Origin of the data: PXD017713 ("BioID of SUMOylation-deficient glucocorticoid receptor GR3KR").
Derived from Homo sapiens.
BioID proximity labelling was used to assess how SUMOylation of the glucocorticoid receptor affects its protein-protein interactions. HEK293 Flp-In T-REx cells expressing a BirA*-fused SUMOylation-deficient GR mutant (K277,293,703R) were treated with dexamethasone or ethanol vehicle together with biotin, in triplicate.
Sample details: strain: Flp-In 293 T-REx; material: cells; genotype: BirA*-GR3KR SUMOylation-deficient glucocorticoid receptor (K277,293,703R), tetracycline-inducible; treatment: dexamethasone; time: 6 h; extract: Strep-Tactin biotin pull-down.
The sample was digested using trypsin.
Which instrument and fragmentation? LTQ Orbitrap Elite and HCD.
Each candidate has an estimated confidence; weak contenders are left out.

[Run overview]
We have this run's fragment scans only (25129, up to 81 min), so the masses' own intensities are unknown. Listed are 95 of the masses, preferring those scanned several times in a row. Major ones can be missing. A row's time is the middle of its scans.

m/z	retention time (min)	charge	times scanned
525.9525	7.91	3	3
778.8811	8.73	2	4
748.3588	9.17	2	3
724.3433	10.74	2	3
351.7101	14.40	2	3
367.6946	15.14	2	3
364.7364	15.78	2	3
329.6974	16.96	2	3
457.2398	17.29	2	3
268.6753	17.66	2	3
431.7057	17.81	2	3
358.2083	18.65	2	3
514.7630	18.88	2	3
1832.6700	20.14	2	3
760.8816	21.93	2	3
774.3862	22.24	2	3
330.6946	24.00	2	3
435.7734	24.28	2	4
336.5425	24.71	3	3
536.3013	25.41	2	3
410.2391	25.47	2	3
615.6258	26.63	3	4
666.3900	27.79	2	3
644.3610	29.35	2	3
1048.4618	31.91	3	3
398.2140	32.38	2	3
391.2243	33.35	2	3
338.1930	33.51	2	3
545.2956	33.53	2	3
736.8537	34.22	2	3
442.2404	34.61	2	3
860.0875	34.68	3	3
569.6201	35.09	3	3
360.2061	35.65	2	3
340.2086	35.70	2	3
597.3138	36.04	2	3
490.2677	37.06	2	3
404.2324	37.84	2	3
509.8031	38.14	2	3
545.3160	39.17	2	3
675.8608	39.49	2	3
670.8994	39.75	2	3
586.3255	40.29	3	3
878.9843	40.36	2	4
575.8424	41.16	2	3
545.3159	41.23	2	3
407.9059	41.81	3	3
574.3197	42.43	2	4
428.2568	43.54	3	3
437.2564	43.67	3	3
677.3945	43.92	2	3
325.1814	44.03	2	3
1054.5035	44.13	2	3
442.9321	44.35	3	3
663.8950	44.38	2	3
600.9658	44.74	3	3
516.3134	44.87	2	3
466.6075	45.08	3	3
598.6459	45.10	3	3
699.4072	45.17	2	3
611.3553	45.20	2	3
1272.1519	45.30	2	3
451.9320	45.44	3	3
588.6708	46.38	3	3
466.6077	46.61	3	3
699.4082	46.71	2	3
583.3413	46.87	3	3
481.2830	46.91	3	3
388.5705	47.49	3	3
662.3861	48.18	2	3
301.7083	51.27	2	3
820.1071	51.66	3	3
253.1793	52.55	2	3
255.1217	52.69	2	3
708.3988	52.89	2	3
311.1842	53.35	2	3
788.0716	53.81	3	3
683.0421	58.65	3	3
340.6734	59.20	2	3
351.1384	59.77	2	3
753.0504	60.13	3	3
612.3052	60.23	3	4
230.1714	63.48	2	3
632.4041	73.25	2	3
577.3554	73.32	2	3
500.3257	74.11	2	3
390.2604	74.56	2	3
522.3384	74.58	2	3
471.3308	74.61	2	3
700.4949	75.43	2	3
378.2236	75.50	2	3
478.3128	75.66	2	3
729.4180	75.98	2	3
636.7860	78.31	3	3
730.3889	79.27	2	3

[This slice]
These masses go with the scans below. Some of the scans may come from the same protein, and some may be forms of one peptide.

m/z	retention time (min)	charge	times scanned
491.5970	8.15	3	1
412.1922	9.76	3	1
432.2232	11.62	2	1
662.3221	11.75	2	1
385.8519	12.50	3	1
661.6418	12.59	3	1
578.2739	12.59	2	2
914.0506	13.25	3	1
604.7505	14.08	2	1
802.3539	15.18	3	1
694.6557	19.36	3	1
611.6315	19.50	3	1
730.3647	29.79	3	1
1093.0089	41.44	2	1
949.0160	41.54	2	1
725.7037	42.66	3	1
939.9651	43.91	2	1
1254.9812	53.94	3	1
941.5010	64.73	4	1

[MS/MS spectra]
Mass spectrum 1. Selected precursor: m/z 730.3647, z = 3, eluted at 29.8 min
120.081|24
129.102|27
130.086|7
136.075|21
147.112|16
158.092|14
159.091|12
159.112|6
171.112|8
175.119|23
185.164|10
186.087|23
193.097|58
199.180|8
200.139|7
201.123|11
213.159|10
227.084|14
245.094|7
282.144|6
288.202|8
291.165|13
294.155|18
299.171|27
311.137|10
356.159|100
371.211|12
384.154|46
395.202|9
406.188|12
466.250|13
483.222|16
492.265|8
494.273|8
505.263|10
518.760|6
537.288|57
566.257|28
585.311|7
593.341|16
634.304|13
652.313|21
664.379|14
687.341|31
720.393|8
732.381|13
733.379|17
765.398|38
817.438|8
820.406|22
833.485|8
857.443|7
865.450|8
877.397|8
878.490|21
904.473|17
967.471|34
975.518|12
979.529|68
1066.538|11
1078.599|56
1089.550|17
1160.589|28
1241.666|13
Best hit: [+57.0215]-VHTVVASNNGSVFSVEVDGSK - 0.45 or VH[+57.0215]TVVASNNGSVFSVEVDGSK - 0.30 or anything else - 0.25
The site of the modification is ambiguous.
Marked peaks (best match): 147.112: y1+, 291.165: y3+, 406.188: y4+, 505.263: y5+, 634.304: y6+, 733.379: y7+, 820.406: y8+, 967.471: y9+, 1066.538: y10+, 294.155: b2+, 395.202: b3+, 494.273: b4+, 593.341: b5+, 664.379: b6+, 865.450: b8+, 518.760: b10++, 130.086: y1-NH3+, 129.102: a1+, 120.081: Imm-F

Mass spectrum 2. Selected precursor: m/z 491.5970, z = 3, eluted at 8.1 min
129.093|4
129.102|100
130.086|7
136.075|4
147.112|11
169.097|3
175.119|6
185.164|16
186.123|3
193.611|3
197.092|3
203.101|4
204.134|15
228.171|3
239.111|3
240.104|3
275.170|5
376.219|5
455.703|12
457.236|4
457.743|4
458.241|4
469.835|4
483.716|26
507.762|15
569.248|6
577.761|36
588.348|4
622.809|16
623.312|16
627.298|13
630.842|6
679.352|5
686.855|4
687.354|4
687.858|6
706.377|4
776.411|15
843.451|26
Best hit: VKTETHAETVTAGK selected as M+1 - 0.99
Marked peaks: 147.112: y1+, 204.134: y2+, 275.170: y3+, 376.219: y4+, 776.411: y8+, 457.236: y9++, 507.762: y10++, 622.809: y12++, 686.855: y13++, 458.241: y13+++, 228.171: b2+, 129.102: y1-H2O+, 130.086: y1-NH3+, 186.123: y2-H2O+, 623.312: y12++ M+1, 687.354: y13++ M+1, 687.858: y13++ M+2

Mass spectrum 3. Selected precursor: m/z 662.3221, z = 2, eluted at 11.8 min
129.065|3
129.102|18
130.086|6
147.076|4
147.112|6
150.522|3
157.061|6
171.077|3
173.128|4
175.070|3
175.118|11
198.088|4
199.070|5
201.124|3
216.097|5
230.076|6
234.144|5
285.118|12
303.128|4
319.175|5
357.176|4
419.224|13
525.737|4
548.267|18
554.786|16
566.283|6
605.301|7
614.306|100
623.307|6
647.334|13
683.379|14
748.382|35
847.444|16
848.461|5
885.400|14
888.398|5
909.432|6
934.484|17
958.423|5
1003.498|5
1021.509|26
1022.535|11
Best hit: SSQSSVTVENASK - 0.99
Marked peaks: 147.112: y1+, 234.144: y2+, 419.224: y4+, 548.267: y5+, 647.334: y6+, 748.382: y7+, 847.444: y8+, 934.484: y9+, 1021.509: y10+, 175.070: b2+, 303.128: b3+, 129.102: y1-H2O+, 130.086: y1-NH3+, 1003.498: y10-H2O+, 566.283: y11-H2O++, 157.061: b2-H2O+, 285.118: b3-H2O+, 888.398: b9-NH3+, 147.076: a2+, 173.128: internal VT-CO, 198.088: internal SQ-H2O, 201.124: internal VT, 216.097: internal SQ

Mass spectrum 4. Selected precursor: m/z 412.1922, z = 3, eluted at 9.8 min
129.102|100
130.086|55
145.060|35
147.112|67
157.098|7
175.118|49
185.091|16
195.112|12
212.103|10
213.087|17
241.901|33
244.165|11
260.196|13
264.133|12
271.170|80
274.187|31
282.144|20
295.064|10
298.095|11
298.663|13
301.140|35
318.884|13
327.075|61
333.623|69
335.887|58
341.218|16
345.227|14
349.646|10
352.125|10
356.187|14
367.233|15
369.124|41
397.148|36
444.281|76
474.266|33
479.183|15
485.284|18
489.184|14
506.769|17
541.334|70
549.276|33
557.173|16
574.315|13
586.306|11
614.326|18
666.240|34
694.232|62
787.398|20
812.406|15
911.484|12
Best hit: SGDHC[+57.0215]HPPSIK - 0.99
Marked peaks: 147.112: y1+, 260.196: y2+, 444.281: y4+, 541.334: y5+, 271.170: y5++, 145.060: b2+, 397.148: b4+, 557.173: b5+, 694.232: b6+, 129.102: y1-H2O+, 130.086: y1-NH3+, 479.183: b9-H2O++, 666.240: a6+, 264.133: internal PPS-H2O, 282.144: internal PPS

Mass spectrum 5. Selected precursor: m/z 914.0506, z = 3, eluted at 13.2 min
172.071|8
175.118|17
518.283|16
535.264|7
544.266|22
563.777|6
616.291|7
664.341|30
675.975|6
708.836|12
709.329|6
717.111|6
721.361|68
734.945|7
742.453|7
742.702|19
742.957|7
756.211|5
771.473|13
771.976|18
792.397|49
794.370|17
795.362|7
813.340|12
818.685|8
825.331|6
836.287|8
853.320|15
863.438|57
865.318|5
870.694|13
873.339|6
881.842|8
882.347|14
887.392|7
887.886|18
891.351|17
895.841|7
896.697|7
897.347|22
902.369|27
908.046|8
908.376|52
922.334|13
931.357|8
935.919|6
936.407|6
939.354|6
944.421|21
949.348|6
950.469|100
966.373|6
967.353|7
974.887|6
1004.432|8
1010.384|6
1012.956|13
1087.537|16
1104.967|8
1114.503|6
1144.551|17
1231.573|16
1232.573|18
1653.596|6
Best hit: NGDNNSNHNGEGNGQSGHSAAGPGFTSR - 0.99
Marked peaks: 175.118: y1+, 664.341: y6+, 721.361: y7+, 792.397: y8+, 863.438: y9+, 950.469: y10+, 1087.537: y11+, 544.266: y11++, 1144.551: y12+, 1231.573: y13+, 616.291: y13++, 708.836: y15++, 794.370: y17++, 887.392: y19++, 944.421: y20++, 1012.956: y21++, 818.685: y25+++, 172.071: b2+, 853.320: b8+, 967.353: b9+, 1653.596: b17+, 895.841: b18++, 939.354: b19++, 974.887: b20++, 1010.384: b21++, 535.264: y11-H2O++, 563.777: y12-H2O++, 935.919: y20-NH3++, 1004.432: y21-NH3++, 1104.967: y23-NH3++, 836.287: b8-NH3+, 949.348: b9-H2O+, 966.373: b20-NH3++, 908.046: precursor-H2O+++, 908.376: precursor-NH3+++, 1232.573: y13+ M+1

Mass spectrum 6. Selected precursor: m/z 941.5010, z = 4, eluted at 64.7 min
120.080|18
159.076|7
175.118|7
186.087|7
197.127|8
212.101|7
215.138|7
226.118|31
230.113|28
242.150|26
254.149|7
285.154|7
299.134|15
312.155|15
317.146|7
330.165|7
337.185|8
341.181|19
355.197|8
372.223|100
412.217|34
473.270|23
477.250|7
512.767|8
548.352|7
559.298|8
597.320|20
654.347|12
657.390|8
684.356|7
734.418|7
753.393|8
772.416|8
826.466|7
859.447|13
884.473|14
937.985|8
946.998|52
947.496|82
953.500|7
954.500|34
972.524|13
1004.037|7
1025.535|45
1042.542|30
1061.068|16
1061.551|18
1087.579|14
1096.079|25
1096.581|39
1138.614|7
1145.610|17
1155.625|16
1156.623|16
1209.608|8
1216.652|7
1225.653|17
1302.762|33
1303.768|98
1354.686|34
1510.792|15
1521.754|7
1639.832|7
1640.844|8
Best hit: LTDPGLSSLSALSTQVANLPNTVQHMLLSDALTPQK selected as M+2 - 0.90
Marked peaks: 372.223: y3+, 473.270: y4+, 657.390: y6+, 772.416: y7+, 859.447: y8+, 972.524: y9+, 1216.652: y11+, 946.998: y17++, 1096.079: y20++, 1145.610: y21++, 215.138: b2+, 330.165: b3+, 597.320: b6+, 684.356: b7+, 884.473: b9+, 1042.542: b11+, 1155.625: b12+, 355.197: y3-NH3+, 937.985: y17-H2O++, 197.127: b2-H2O+, 312.155: b3-H2O+, 953.500: b10-H2O+, 285.154: internal VAN, 299.134: internal STQ-H2O, 317.146: internal STQ, 412.217: internal PNTV, 947.496: y17++ M+1, 954.500: b10-H2O+ M+1, 1096.581: y20++ M+1, 1156.623: b12+ M+1

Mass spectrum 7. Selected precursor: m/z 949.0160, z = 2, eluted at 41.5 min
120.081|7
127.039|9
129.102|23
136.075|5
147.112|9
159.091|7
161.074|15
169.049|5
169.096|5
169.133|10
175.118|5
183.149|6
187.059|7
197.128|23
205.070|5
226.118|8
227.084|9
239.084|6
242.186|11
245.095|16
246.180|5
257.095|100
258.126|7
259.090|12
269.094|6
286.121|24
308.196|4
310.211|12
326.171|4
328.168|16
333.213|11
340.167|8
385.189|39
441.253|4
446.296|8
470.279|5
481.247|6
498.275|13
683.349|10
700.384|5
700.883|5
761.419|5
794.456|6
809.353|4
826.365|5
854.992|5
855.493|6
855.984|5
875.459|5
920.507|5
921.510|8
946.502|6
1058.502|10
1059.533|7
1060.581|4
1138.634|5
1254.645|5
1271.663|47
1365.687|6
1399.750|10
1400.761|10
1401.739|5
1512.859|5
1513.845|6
Best hit: [+57.0215]-MPVIKPDIANWELSVK - 0.80 or M[+57.0215]PVIKPDIANWELSVK - 0.10
The site of the modification is ambiguous.
Marked peaks (best match): 147.112: y1+, 246.180: y2+, 333.213: y3+, 446.296: y4+, 761.419: y6+, 875.459: y7+, 946.502: y8+, 1271.663: y11+, 1399.750: y12+, 700.384: y12++, 1512.859: y13+, 854.992: y15++, 286.121: b2+, 385.189: b3+, 498.275: b4+, 129.102: y1-H2O+, 1254.645: y11-NH3+, 161.074: a1+, 258.126: a2+, 470.279: a4+, 310.211: internal PVI, 326.171: internal PDI, 159.091: Imm-W, 700.883: y12++ M+1, 855.493: y15++ M+1, 1400.761: y12+ M+1

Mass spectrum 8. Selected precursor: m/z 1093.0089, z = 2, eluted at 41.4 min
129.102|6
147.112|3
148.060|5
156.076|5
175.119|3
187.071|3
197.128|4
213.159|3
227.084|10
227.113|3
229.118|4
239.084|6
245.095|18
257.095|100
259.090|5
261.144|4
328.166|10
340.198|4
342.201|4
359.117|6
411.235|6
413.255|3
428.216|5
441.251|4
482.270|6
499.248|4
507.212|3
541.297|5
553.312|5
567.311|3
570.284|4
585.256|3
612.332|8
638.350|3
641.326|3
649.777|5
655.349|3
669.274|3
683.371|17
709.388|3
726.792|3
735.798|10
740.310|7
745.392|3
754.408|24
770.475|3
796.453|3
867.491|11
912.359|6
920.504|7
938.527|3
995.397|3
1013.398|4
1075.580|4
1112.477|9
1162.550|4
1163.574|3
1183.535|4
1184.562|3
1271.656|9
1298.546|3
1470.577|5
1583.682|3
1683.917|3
Best hit: [+57.0215]-SVHC[+57.0215]QAGDTVGEGDLLVELE - 0.40 or SVH[+57.0215]C[+57.0215]QAGDTVGEGDLLVELE - 0.30 or anything else - 0.30
The site of the modification is ambiguous.
Marked peaks (best match): 148.060: y1+, 261.144: y2+, 669.274: b5+, 740.310: b6+, 912.359: b8+, 1013.398: b9+, 1112.477: b10+, 585.256: b11++, 1298.546: b12+, 649.777: b12++, 1470.577: b14+, 735.798: b14++, 1583.682: b15+, 995.397: b9-H2O+, 726.792: b14-H2O++

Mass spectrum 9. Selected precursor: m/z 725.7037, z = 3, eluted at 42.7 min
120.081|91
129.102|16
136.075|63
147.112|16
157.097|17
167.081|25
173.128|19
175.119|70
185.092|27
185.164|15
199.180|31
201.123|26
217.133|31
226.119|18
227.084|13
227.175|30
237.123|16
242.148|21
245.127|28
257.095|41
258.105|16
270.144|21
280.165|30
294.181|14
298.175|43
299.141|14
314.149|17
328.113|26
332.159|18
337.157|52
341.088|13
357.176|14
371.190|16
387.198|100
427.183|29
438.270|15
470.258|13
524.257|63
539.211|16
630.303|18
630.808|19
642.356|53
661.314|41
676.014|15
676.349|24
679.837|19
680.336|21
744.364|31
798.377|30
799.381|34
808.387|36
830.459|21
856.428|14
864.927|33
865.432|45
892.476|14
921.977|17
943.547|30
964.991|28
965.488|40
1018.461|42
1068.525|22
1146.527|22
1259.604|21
Best hit: FPSLLQEVLQGYHHHPDR selected as M+2 - 0.99
Marked peaks: 175.119: y1+, 387.198: y3+, 524.257: y4+, 661.314: y5+, 798.377: y6+, 1018.461: y8+, 1146.527: y9+, 1259.604: y10+, 630.303: y10++, 679.837: y11++, 744.364: y12++, 808.387: y13++, 864.927: y14++, 964.991: y16++, 676.014: y17+++, 245.127: b2+, 332.159: b3+, 799.381: y13-H2O++, 856.428: y14-NH3++, 314.149: b3-H2O+, 217.133: a2+, 157.097: internal PS-CO, 167.081: internal PS-H2O, 173.128: internal SL-CO, 185.092: internal PS, 199.180: internal LL-CO, 201.123: internal SL, 227.175: internal LL, 242.148: internal LQ, 280.165: internal PSL-H2O, 298.175: internal PSL, 357.176: internal QEV, 371.190: internal LQE, 470.258: internal LQEV, 120.081: Imm-F, 136.075: Imm-Y, 630.808: y10++ M+1, 676.349: y17+++ M+1, 680.336: y11++ M+1, 865.432: y14++ M+1, 965.488: y16++ M+1

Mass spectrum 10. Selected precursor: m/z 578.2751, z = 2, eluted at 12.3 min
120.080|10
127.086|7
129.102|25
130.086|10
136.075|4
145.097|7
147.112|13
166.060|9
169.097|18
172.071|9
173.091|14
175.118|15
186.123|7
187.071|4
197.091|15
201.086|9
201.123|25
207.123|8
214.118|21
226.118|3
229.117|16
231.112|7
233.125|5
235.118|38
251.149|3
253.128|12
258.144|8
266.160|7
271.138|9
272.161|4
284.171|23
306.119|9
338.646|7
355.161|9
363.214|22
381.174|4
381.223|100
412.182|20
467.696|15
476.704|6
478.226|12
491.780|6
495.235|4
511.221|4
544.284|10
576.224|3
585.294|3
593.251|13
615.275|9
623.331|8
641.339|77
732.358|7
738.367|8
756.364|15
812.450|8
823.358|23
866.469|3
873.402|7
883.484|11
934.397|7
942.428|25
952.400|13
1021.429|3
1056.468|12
Best hit: VNGEDPYPHK - 0.99
Marked peaks: 147.112: y1+, 284.171: y2+, 381.223: y3+, 544.284: y4+, 641.339: y5+, 756.364: y6+, 942.428: y8+, 1056.468: y9+, 214.118: b2+, 271.138: b3+, 129.102: y1-H2O+, 130.086: y1-NH3+, 266.160: y2-H2O+, 363.214: y3-H2O+, 197.091: b2-NH3+, 253.128: b3-H2O+, 186.123: a2+, 172.071: internal NG, 187.071: internal GE, 207.123: internal PH-CO, 235.118: internal PH, 495.235: internal PYPH, 136.075: Imm-Y

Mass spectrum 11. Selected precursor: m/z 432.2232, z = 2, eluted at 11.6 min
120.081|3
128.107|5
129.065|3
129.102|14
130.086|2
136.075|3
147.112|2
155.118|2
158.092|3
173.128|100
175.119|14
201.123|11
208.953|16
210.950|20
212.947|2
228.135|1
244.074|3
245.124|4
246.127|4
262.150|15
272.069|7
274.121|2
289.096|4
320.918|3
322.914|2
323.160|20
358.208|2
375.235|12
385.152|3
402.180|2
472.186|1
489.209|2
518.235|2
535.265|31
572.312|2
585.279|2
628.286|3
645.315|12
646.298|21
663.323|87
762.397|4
Best hit: TVQC[+57.0215]LSR - 0.99
Marked peaks: 175.119: y1+, 262.150: y2+, 375.235: y3+, 535.265: y4+, 663.323: y5+, 762.397: y6+, 201.123: b2+, 489.209: b4+, 158.092: y1-NH3+, 245.124: y2-NH3+, 358.208: y3-NH3+, 518.235: y4-NH3+, 645.315: y5-H2O+, 646.298: y5-NH3+, 323.160: y5-H2O++, 472.186: b4-NH3+, 173.128: a2+, 228.135: internal VQ, 246.127: internal C[+57.0215]L-CO, 274.121: internal C[+57.0215]L, 289.096: internal QC[+57.0215], 402.180: internal QC[+57.0215]L

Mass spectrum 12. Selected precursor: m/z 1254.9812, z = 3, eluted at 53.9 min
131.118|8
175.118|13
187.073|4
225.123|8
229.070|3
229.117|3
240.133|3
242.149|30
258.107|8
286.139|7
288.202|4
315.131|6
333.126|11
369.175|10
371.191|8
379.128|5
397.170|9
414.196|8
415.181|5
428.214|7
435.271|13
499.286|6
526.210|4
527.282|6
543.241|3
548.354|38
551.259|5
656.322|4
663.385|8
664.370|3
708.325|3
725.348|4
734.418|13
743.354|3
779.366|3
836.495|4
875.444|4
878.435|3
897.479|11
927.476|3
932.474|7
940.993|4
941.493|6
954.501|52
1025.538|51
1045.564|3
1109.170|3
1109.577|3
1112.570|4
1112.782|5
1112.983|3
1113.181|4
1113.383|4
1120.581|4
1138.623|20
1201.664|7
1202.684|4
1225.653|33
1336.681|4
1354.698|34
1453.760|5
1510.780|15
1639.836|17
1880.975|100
Best hit: NLSPGAVESDVRGITGVDLFGTTDAVVKHVLEGHDR selected as M+2 - 0.20 or N[+0.9840]LSPGAVESDVRGITGVDLFGTTDAVVKHVLEGHDR selected as M+1 - 0.05 or anything else - 0.75
The extra dalton could be deamidation or an isotope peak.
Marked peaks (best match): 175.118: y1+, 1453.760: y27++, 1880.975: b19+, 940.993: b19++, 875.444: b18-H2O++, 932.474: b19-NH3++, 941.493: b19++ M+1

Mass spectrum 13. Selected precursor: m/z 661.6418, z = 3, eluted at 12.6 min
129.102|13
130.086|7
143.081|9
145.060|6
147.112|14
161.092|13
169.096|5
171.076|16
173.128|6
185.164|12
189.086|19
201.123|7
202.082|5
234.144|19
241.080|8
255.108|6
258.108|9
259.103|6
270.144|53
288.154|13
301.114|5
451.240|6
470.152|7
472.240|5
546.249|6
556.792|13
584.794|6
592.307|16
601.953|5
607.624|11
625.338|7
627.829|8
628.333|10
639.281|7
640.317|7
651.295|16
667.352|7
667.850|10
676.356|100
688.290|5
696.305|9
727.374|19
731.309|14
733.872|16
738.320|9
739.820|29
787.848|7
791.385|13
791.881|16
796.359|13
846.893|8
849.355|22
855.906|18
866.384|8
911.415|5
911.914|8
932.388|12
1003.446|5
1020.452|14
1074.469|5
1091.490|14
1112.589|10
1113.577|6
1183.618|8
Best hit: GSQEDDPAATQRPPSNGGAK - 0.99
Marked peaks: 147.112: y1+, 727.374: y8+, 1112.589: y11+, 556.792: y11++, 1183.618: y12+, 592.307: y12++, 627.829: y13++, 676.356: y14++, 733.872: y15++, 791.385: y16++, 855.906: y17++, 145.060: b2+, 129.102: y1-H2O+, 130.086: y1-NH3+, 201.123: y2-NH3+, 667.352: y14-H2O++, 667.850: y14-NH3++, 846.893: y17-H2O++, 911.415: y18-NH3++, 255.108: b3-H2O+, 259.103: internal SNG, 625.338: internal PAATQR, 628.333: y13++ M+1, 791.881: y16++ M+1, 911.914: y18-NH3++ M+1

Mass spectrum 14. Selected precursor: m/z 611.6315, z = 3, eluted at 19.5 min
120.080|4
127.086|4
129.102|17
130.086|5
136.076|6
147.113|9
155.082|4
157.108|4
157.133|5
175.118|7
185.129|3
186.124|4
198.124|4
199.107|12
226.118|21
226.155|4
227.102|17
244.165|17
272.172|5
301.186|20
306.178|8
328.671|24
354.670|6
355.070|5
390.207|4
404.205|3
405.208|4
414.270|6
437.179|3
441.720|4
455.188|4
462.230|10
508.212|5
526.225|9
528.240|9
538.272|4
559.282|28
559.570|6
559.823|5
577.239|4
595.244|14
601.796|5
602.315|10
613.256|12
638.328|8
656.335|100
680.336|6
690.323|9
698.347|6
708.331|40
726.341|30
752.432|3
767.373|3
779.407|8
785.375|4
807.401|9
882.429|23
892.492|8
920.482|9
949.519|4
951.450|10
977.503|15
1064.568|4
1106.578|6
Best hit: ETSHASLPQPEPPGGGGSK - 0.99
Marked peaks: 147.113: y1+, 405.208: y5+, 462.230: y6+, 559.282: y7+, 656.335: y8+, 328.671: y8++, 785.375: y9+, 882.429: y10+, 441.720: y10++, 455.188: b4+, 526.225: b5+, 613.256: b6+, 726.341: b7+, 951.450: b9+, 129.102: y1-H2O+, 130.086: y1-NH3+, 638.328: y8-H2O+, 767.373: y9-H2O+, 437.179: b4-H2O+, 508.212: b5-H2O+, 595.244: b6-H2O+, 708.331: b7-H2O+, 354.670: b7-H2O++, 698.347: a7+, 127.086: internal PG-CO, 155.082: internal PG, 198.124: internal PQ-CO, 199.107: internal PE-CO, 226.118: internal PQ, 227.102: internal PE

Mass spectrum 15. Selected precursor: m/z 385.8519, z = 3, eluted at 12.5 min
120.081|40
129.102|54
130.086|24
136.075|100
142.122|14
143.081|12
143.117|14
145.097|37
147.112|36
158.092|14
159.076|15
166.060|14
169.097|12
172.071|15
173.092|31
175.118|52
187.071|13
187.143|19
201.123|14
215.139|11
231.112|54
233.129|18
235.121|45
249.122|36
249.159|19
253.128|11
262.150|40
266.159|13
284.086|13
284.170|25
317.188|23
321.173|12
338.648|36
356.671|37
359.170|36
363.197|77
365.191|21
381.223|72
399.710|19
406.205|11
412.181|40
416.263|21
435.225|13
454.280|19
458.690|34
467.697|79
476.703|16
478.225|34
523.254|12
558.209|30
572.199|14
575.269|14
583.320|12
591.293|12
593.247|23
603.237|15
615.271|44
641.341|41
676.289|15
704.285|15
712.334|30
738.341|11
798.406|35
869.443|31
Same neutral mass as scan 10, at another charge and at about the same time. Shared peaks include scan 10's y1+, y2+, y3+ and y5+.
Best hit: VNGEDPYPHK - 0.90
Marked peaks: 147.112: y1+, 284.170: y2+, 381.223: y3+, 641.341: y5+, 321.173: y5++, 129.102: y1-H2O+, 130.086: y1-NH3+, 266.159: y2-H2O+, 253.128: b3-H2O+, 136.075: Imm-Y

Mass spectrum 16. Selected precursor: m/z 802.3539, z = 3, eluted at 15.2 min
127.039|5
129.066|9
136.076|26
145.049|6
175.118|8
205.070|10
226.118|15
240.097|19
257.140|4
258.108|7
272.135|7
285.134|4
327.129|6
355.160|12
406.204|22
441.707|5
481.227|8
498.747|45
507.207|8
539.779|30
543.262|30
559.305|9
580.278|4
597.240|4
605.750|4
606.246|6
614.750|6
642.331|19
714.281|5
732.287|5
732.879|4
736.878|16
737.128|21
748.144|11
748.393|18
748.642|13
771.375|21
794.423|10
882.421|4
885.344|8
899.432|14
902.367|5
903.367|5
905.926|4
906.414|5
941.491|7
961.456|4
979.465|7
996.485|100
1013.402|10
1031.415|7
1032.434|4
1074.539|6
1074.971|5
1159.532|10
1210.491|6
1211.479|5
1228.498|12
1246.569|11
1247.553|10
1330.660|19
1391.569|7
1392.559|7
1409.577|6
Best hit: EQSSYHGNQQSYPQEVHGSSR - 0.99
Marked peaks: 175.118: y1+, 406.204: y4+, 543.262: y5+, 272.135: y5++, 642.331: y6+, 771.375: y7+, 899.432: y8+, 996.485: y9+, 498.747: y9++, 580.278: y10++, 1246.569: y11+, 258.108: b2+, 732.287: b6+, 903.367: b8+, 1031.415: b9+, 1409.577: b12+, 441.707: y8-NH3++, 979.465: y9-NH3+, 240.097: b2-H2O+, 327.129: b3-H2O+, 714.281: b6-H2O+, 885.344: b8-H2O+, 1013.402: b9-H2O+, 507.207: b9-H2O++, 1228.498: b11-H2O+, 614.750: b11-H2O++, 1391.569: b12-H2O+, 1392.559: b12-NH3+, 226.118: internal PQ, 355.160: internal PQE, 136.076: Imm-Y

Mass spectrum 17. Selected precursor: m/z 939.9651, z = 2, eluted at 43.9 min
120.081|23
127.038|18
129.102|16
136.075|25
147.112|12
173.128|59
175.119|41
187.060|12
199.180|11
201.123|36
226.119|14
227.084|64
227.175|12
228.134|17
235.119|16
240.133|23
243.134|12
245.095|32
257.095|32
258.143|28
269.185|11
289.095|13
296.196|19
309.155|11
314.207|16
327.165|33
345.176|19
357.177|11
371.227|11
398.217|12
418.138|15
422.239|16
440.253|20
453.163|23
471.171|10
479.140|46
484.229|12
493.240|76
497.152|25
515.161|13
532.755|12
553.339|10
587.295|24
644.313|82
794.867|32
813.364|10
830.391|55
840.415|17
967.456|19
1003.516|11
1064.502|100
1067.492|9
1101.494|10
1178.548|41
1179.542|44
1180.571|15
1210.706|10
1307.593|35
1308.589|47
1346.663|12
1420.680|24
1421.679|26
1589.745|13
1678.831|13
Best hit: SIGSLLENPHWGPWER selected as M+1 - 0.90
Marked peaks: 175.119: y1+, 587.295: y4+, 644.313: y5+, 830.391: y6+, 967.456: y7+, 1064.502: y8+, 532.755: y8++, 1178.548: y9+, 1307.593: y10+, 1420.680: y11+, 201.123: b2+, 258.143: b3+, 345.176: b4+, 813.364: y6-NH3+, 240.133: b3-H2O+, 327.165: b4-H2O+, 440.253: b5-H2O+, 553.339: b6-H2O+, 173.128: a2+, 199.180: internal LL-CO, 227.175: internal LL, 235.119: internal PH, 243.134: internal LE, 296.196: internal SLL-H2O, 314.207: internal SLL, 357.177: internal LEN, 371.227: internal IGSL, 1179.542: y9+ M+1, 1308.589: y10+ M+1, 1421.679: y11+ M+1

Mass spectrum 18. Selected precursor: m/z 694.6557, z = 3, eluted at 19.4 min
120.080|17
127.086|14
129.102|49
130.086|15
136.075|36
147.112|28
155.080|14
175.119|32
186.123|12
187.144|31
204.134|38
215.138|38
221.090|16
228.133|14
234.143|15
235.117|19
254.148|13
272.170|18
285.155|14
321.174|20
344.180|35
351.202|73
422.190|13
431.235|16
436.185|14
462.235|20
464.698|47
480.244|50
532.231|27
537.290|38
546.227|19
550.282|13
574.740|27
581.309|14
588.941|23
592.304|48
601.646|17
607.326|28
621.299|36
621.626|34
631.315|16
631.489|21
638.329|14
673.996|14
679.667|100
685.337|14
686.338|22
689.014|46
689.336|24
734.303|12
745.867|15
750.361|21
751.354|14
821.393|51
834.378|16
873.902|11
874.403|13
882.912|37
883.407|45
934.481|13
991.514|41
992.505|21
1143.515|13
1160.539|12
Best hit: YGPPHETDGHGLAEATQSSK - 0.99
Marked peaks: 147.112: y1+, 234.143: y2+, 321.174: y3+, 550.282: y5+, 750.361: y7+, 821.393: y8+, 934.481: y9+, 991.514: y10+, 834.378: y16++, 882.912: y17++, 588.941: y17+++, 221.090: b2+, 546.227: b10++, 574.740: b11++, 129.102: y1-H2O+, 130.086: y1-NH3+, 873.902: y17-H2O++, 874.403: y17-NH3++, 136.075: Imm-Y, 883.407: y17++ M+1

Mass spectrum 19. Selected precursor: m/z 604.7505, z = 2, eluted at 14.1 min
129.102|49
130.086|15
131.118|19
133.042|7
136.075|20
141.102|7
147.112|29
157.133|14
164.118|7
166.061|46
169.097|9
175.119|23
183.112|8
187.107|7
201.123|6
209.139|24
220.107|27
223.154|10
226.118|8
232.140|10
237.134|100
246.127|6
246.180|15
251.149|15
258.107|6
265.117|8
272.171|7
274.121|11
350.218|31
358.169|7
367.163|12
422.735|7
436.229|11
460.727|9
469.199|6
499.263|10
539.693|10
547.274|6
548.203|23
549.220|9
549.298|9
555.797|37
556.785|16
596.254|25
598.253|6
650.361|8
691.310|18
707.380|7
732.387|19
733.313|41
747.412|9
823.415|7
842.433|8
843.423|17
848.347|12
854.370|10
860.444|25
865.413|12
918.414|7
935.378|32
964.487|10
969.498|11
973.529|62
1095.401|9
Best hit: LC[+57.0215]SDHC[+57.0215]FNR - 0.99
Marked peaks: 175.119: y1+, 436.229: y3+, 596.254: y4+, 733.313: y5+, 367.163: y5++, 848.347: y6+, 935.378: y7+, 1095.401: y8+, 548.203: y8++, 274.121: b2+, 539.693: y8-NH3++, 246.127: a2+, 133.042: Imm-C(cam)
Looks chimeric with: VHLQTQQEVK, 2+, precursor 605.33. Ions: 147.112: y1+, 237.134: b2+, 246.180: y2+, 350.218: b3+, 707.380: b6+, 732.387: y6+, 860.444: y7+, 964.487: b8+, 973.529: y8+

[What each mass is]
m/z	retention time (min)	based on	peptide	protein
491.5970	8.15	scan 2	VKTETHAETVTAGK selected as M+1	TCF20
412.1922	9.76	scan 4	SGDHC[+57.0215]HPPSIK	TCF20
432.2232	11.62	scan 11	TVQC[+57.0215]LSR	PCCA
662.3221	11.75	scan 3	SSQSSVTVENASK	ZNF280C
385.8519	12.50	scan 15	VNGEDPYPHK	KARS1
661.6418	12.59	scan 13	GSQEDDPAATQRPPSNGGAK	TCF20
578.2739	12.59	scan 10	VNGEDPYPHK	KARS1
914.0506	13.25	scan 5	NGDNNSNHNGEGNGQSGHSAAGPGFTSR	TCF20
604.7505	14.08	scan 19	LC[+57.0215]SDHC[+57.0215]FNR	ZMYM2
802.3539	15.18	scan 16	EQSSYHGNQQSYPQEVHGSSR	TCF20
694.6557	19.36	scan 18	YGPPHETDGHGLAEATQSSK	TCF20
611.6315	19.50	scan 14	ETSHASLPQPEPPGGGGSK	TCF20
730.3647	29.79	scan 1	[+57.0215]-VHTVVASNNGSVFSVEVDGSK (only a guess)	PCCA, if the peptide is right
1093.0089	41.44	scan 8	[+57.0215]-SVHC[+57.0215]QAGDTVGEGDLLVELE (only a guess)	PCCA, if the peptide is right
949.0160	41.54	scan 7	[+57.0215]-MPVIKPDIANWELSVK (site uncertain)	PCCA
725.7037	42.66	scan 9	FPSLLQEVLQGYHHHPDR selected as M+2	TCF20
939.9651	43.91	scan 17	SIGSLLENPHWGPWER selected as M+1	TCF20
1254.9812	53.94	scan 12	NLSPGAVESDVRGITGVDLFGTTDAVVKHVLEGHDR selected as M+2 (only a guess)	COPA, if the peptide is right
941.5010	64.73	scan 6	LTDPGLSSLSALSTQVANLPNTVQHMLLSDALTPQK selected as M+2	TCF20

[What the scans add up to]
- Scans 2, 4, 5, 6, 9, 13, 14, 16, 17 and 18: 10 peptides of Transcription factor 20 (TCF20, Q9UGU0). These scans cover residues 6-26, 448-483, 626-664, 668-695, 749-766, 807-822, 947-957, 1212-1231 and 1445-1458 of its 1960 residues.
- Scans 7 and 11: 2 peptides of Propionyl-CoA carboxylase alpha chain, mitochondrial (PCCA, P05165). These scans cover residues 549-564 and 613-619 of its 728 residues. Scans 1 and 8 may belong here too.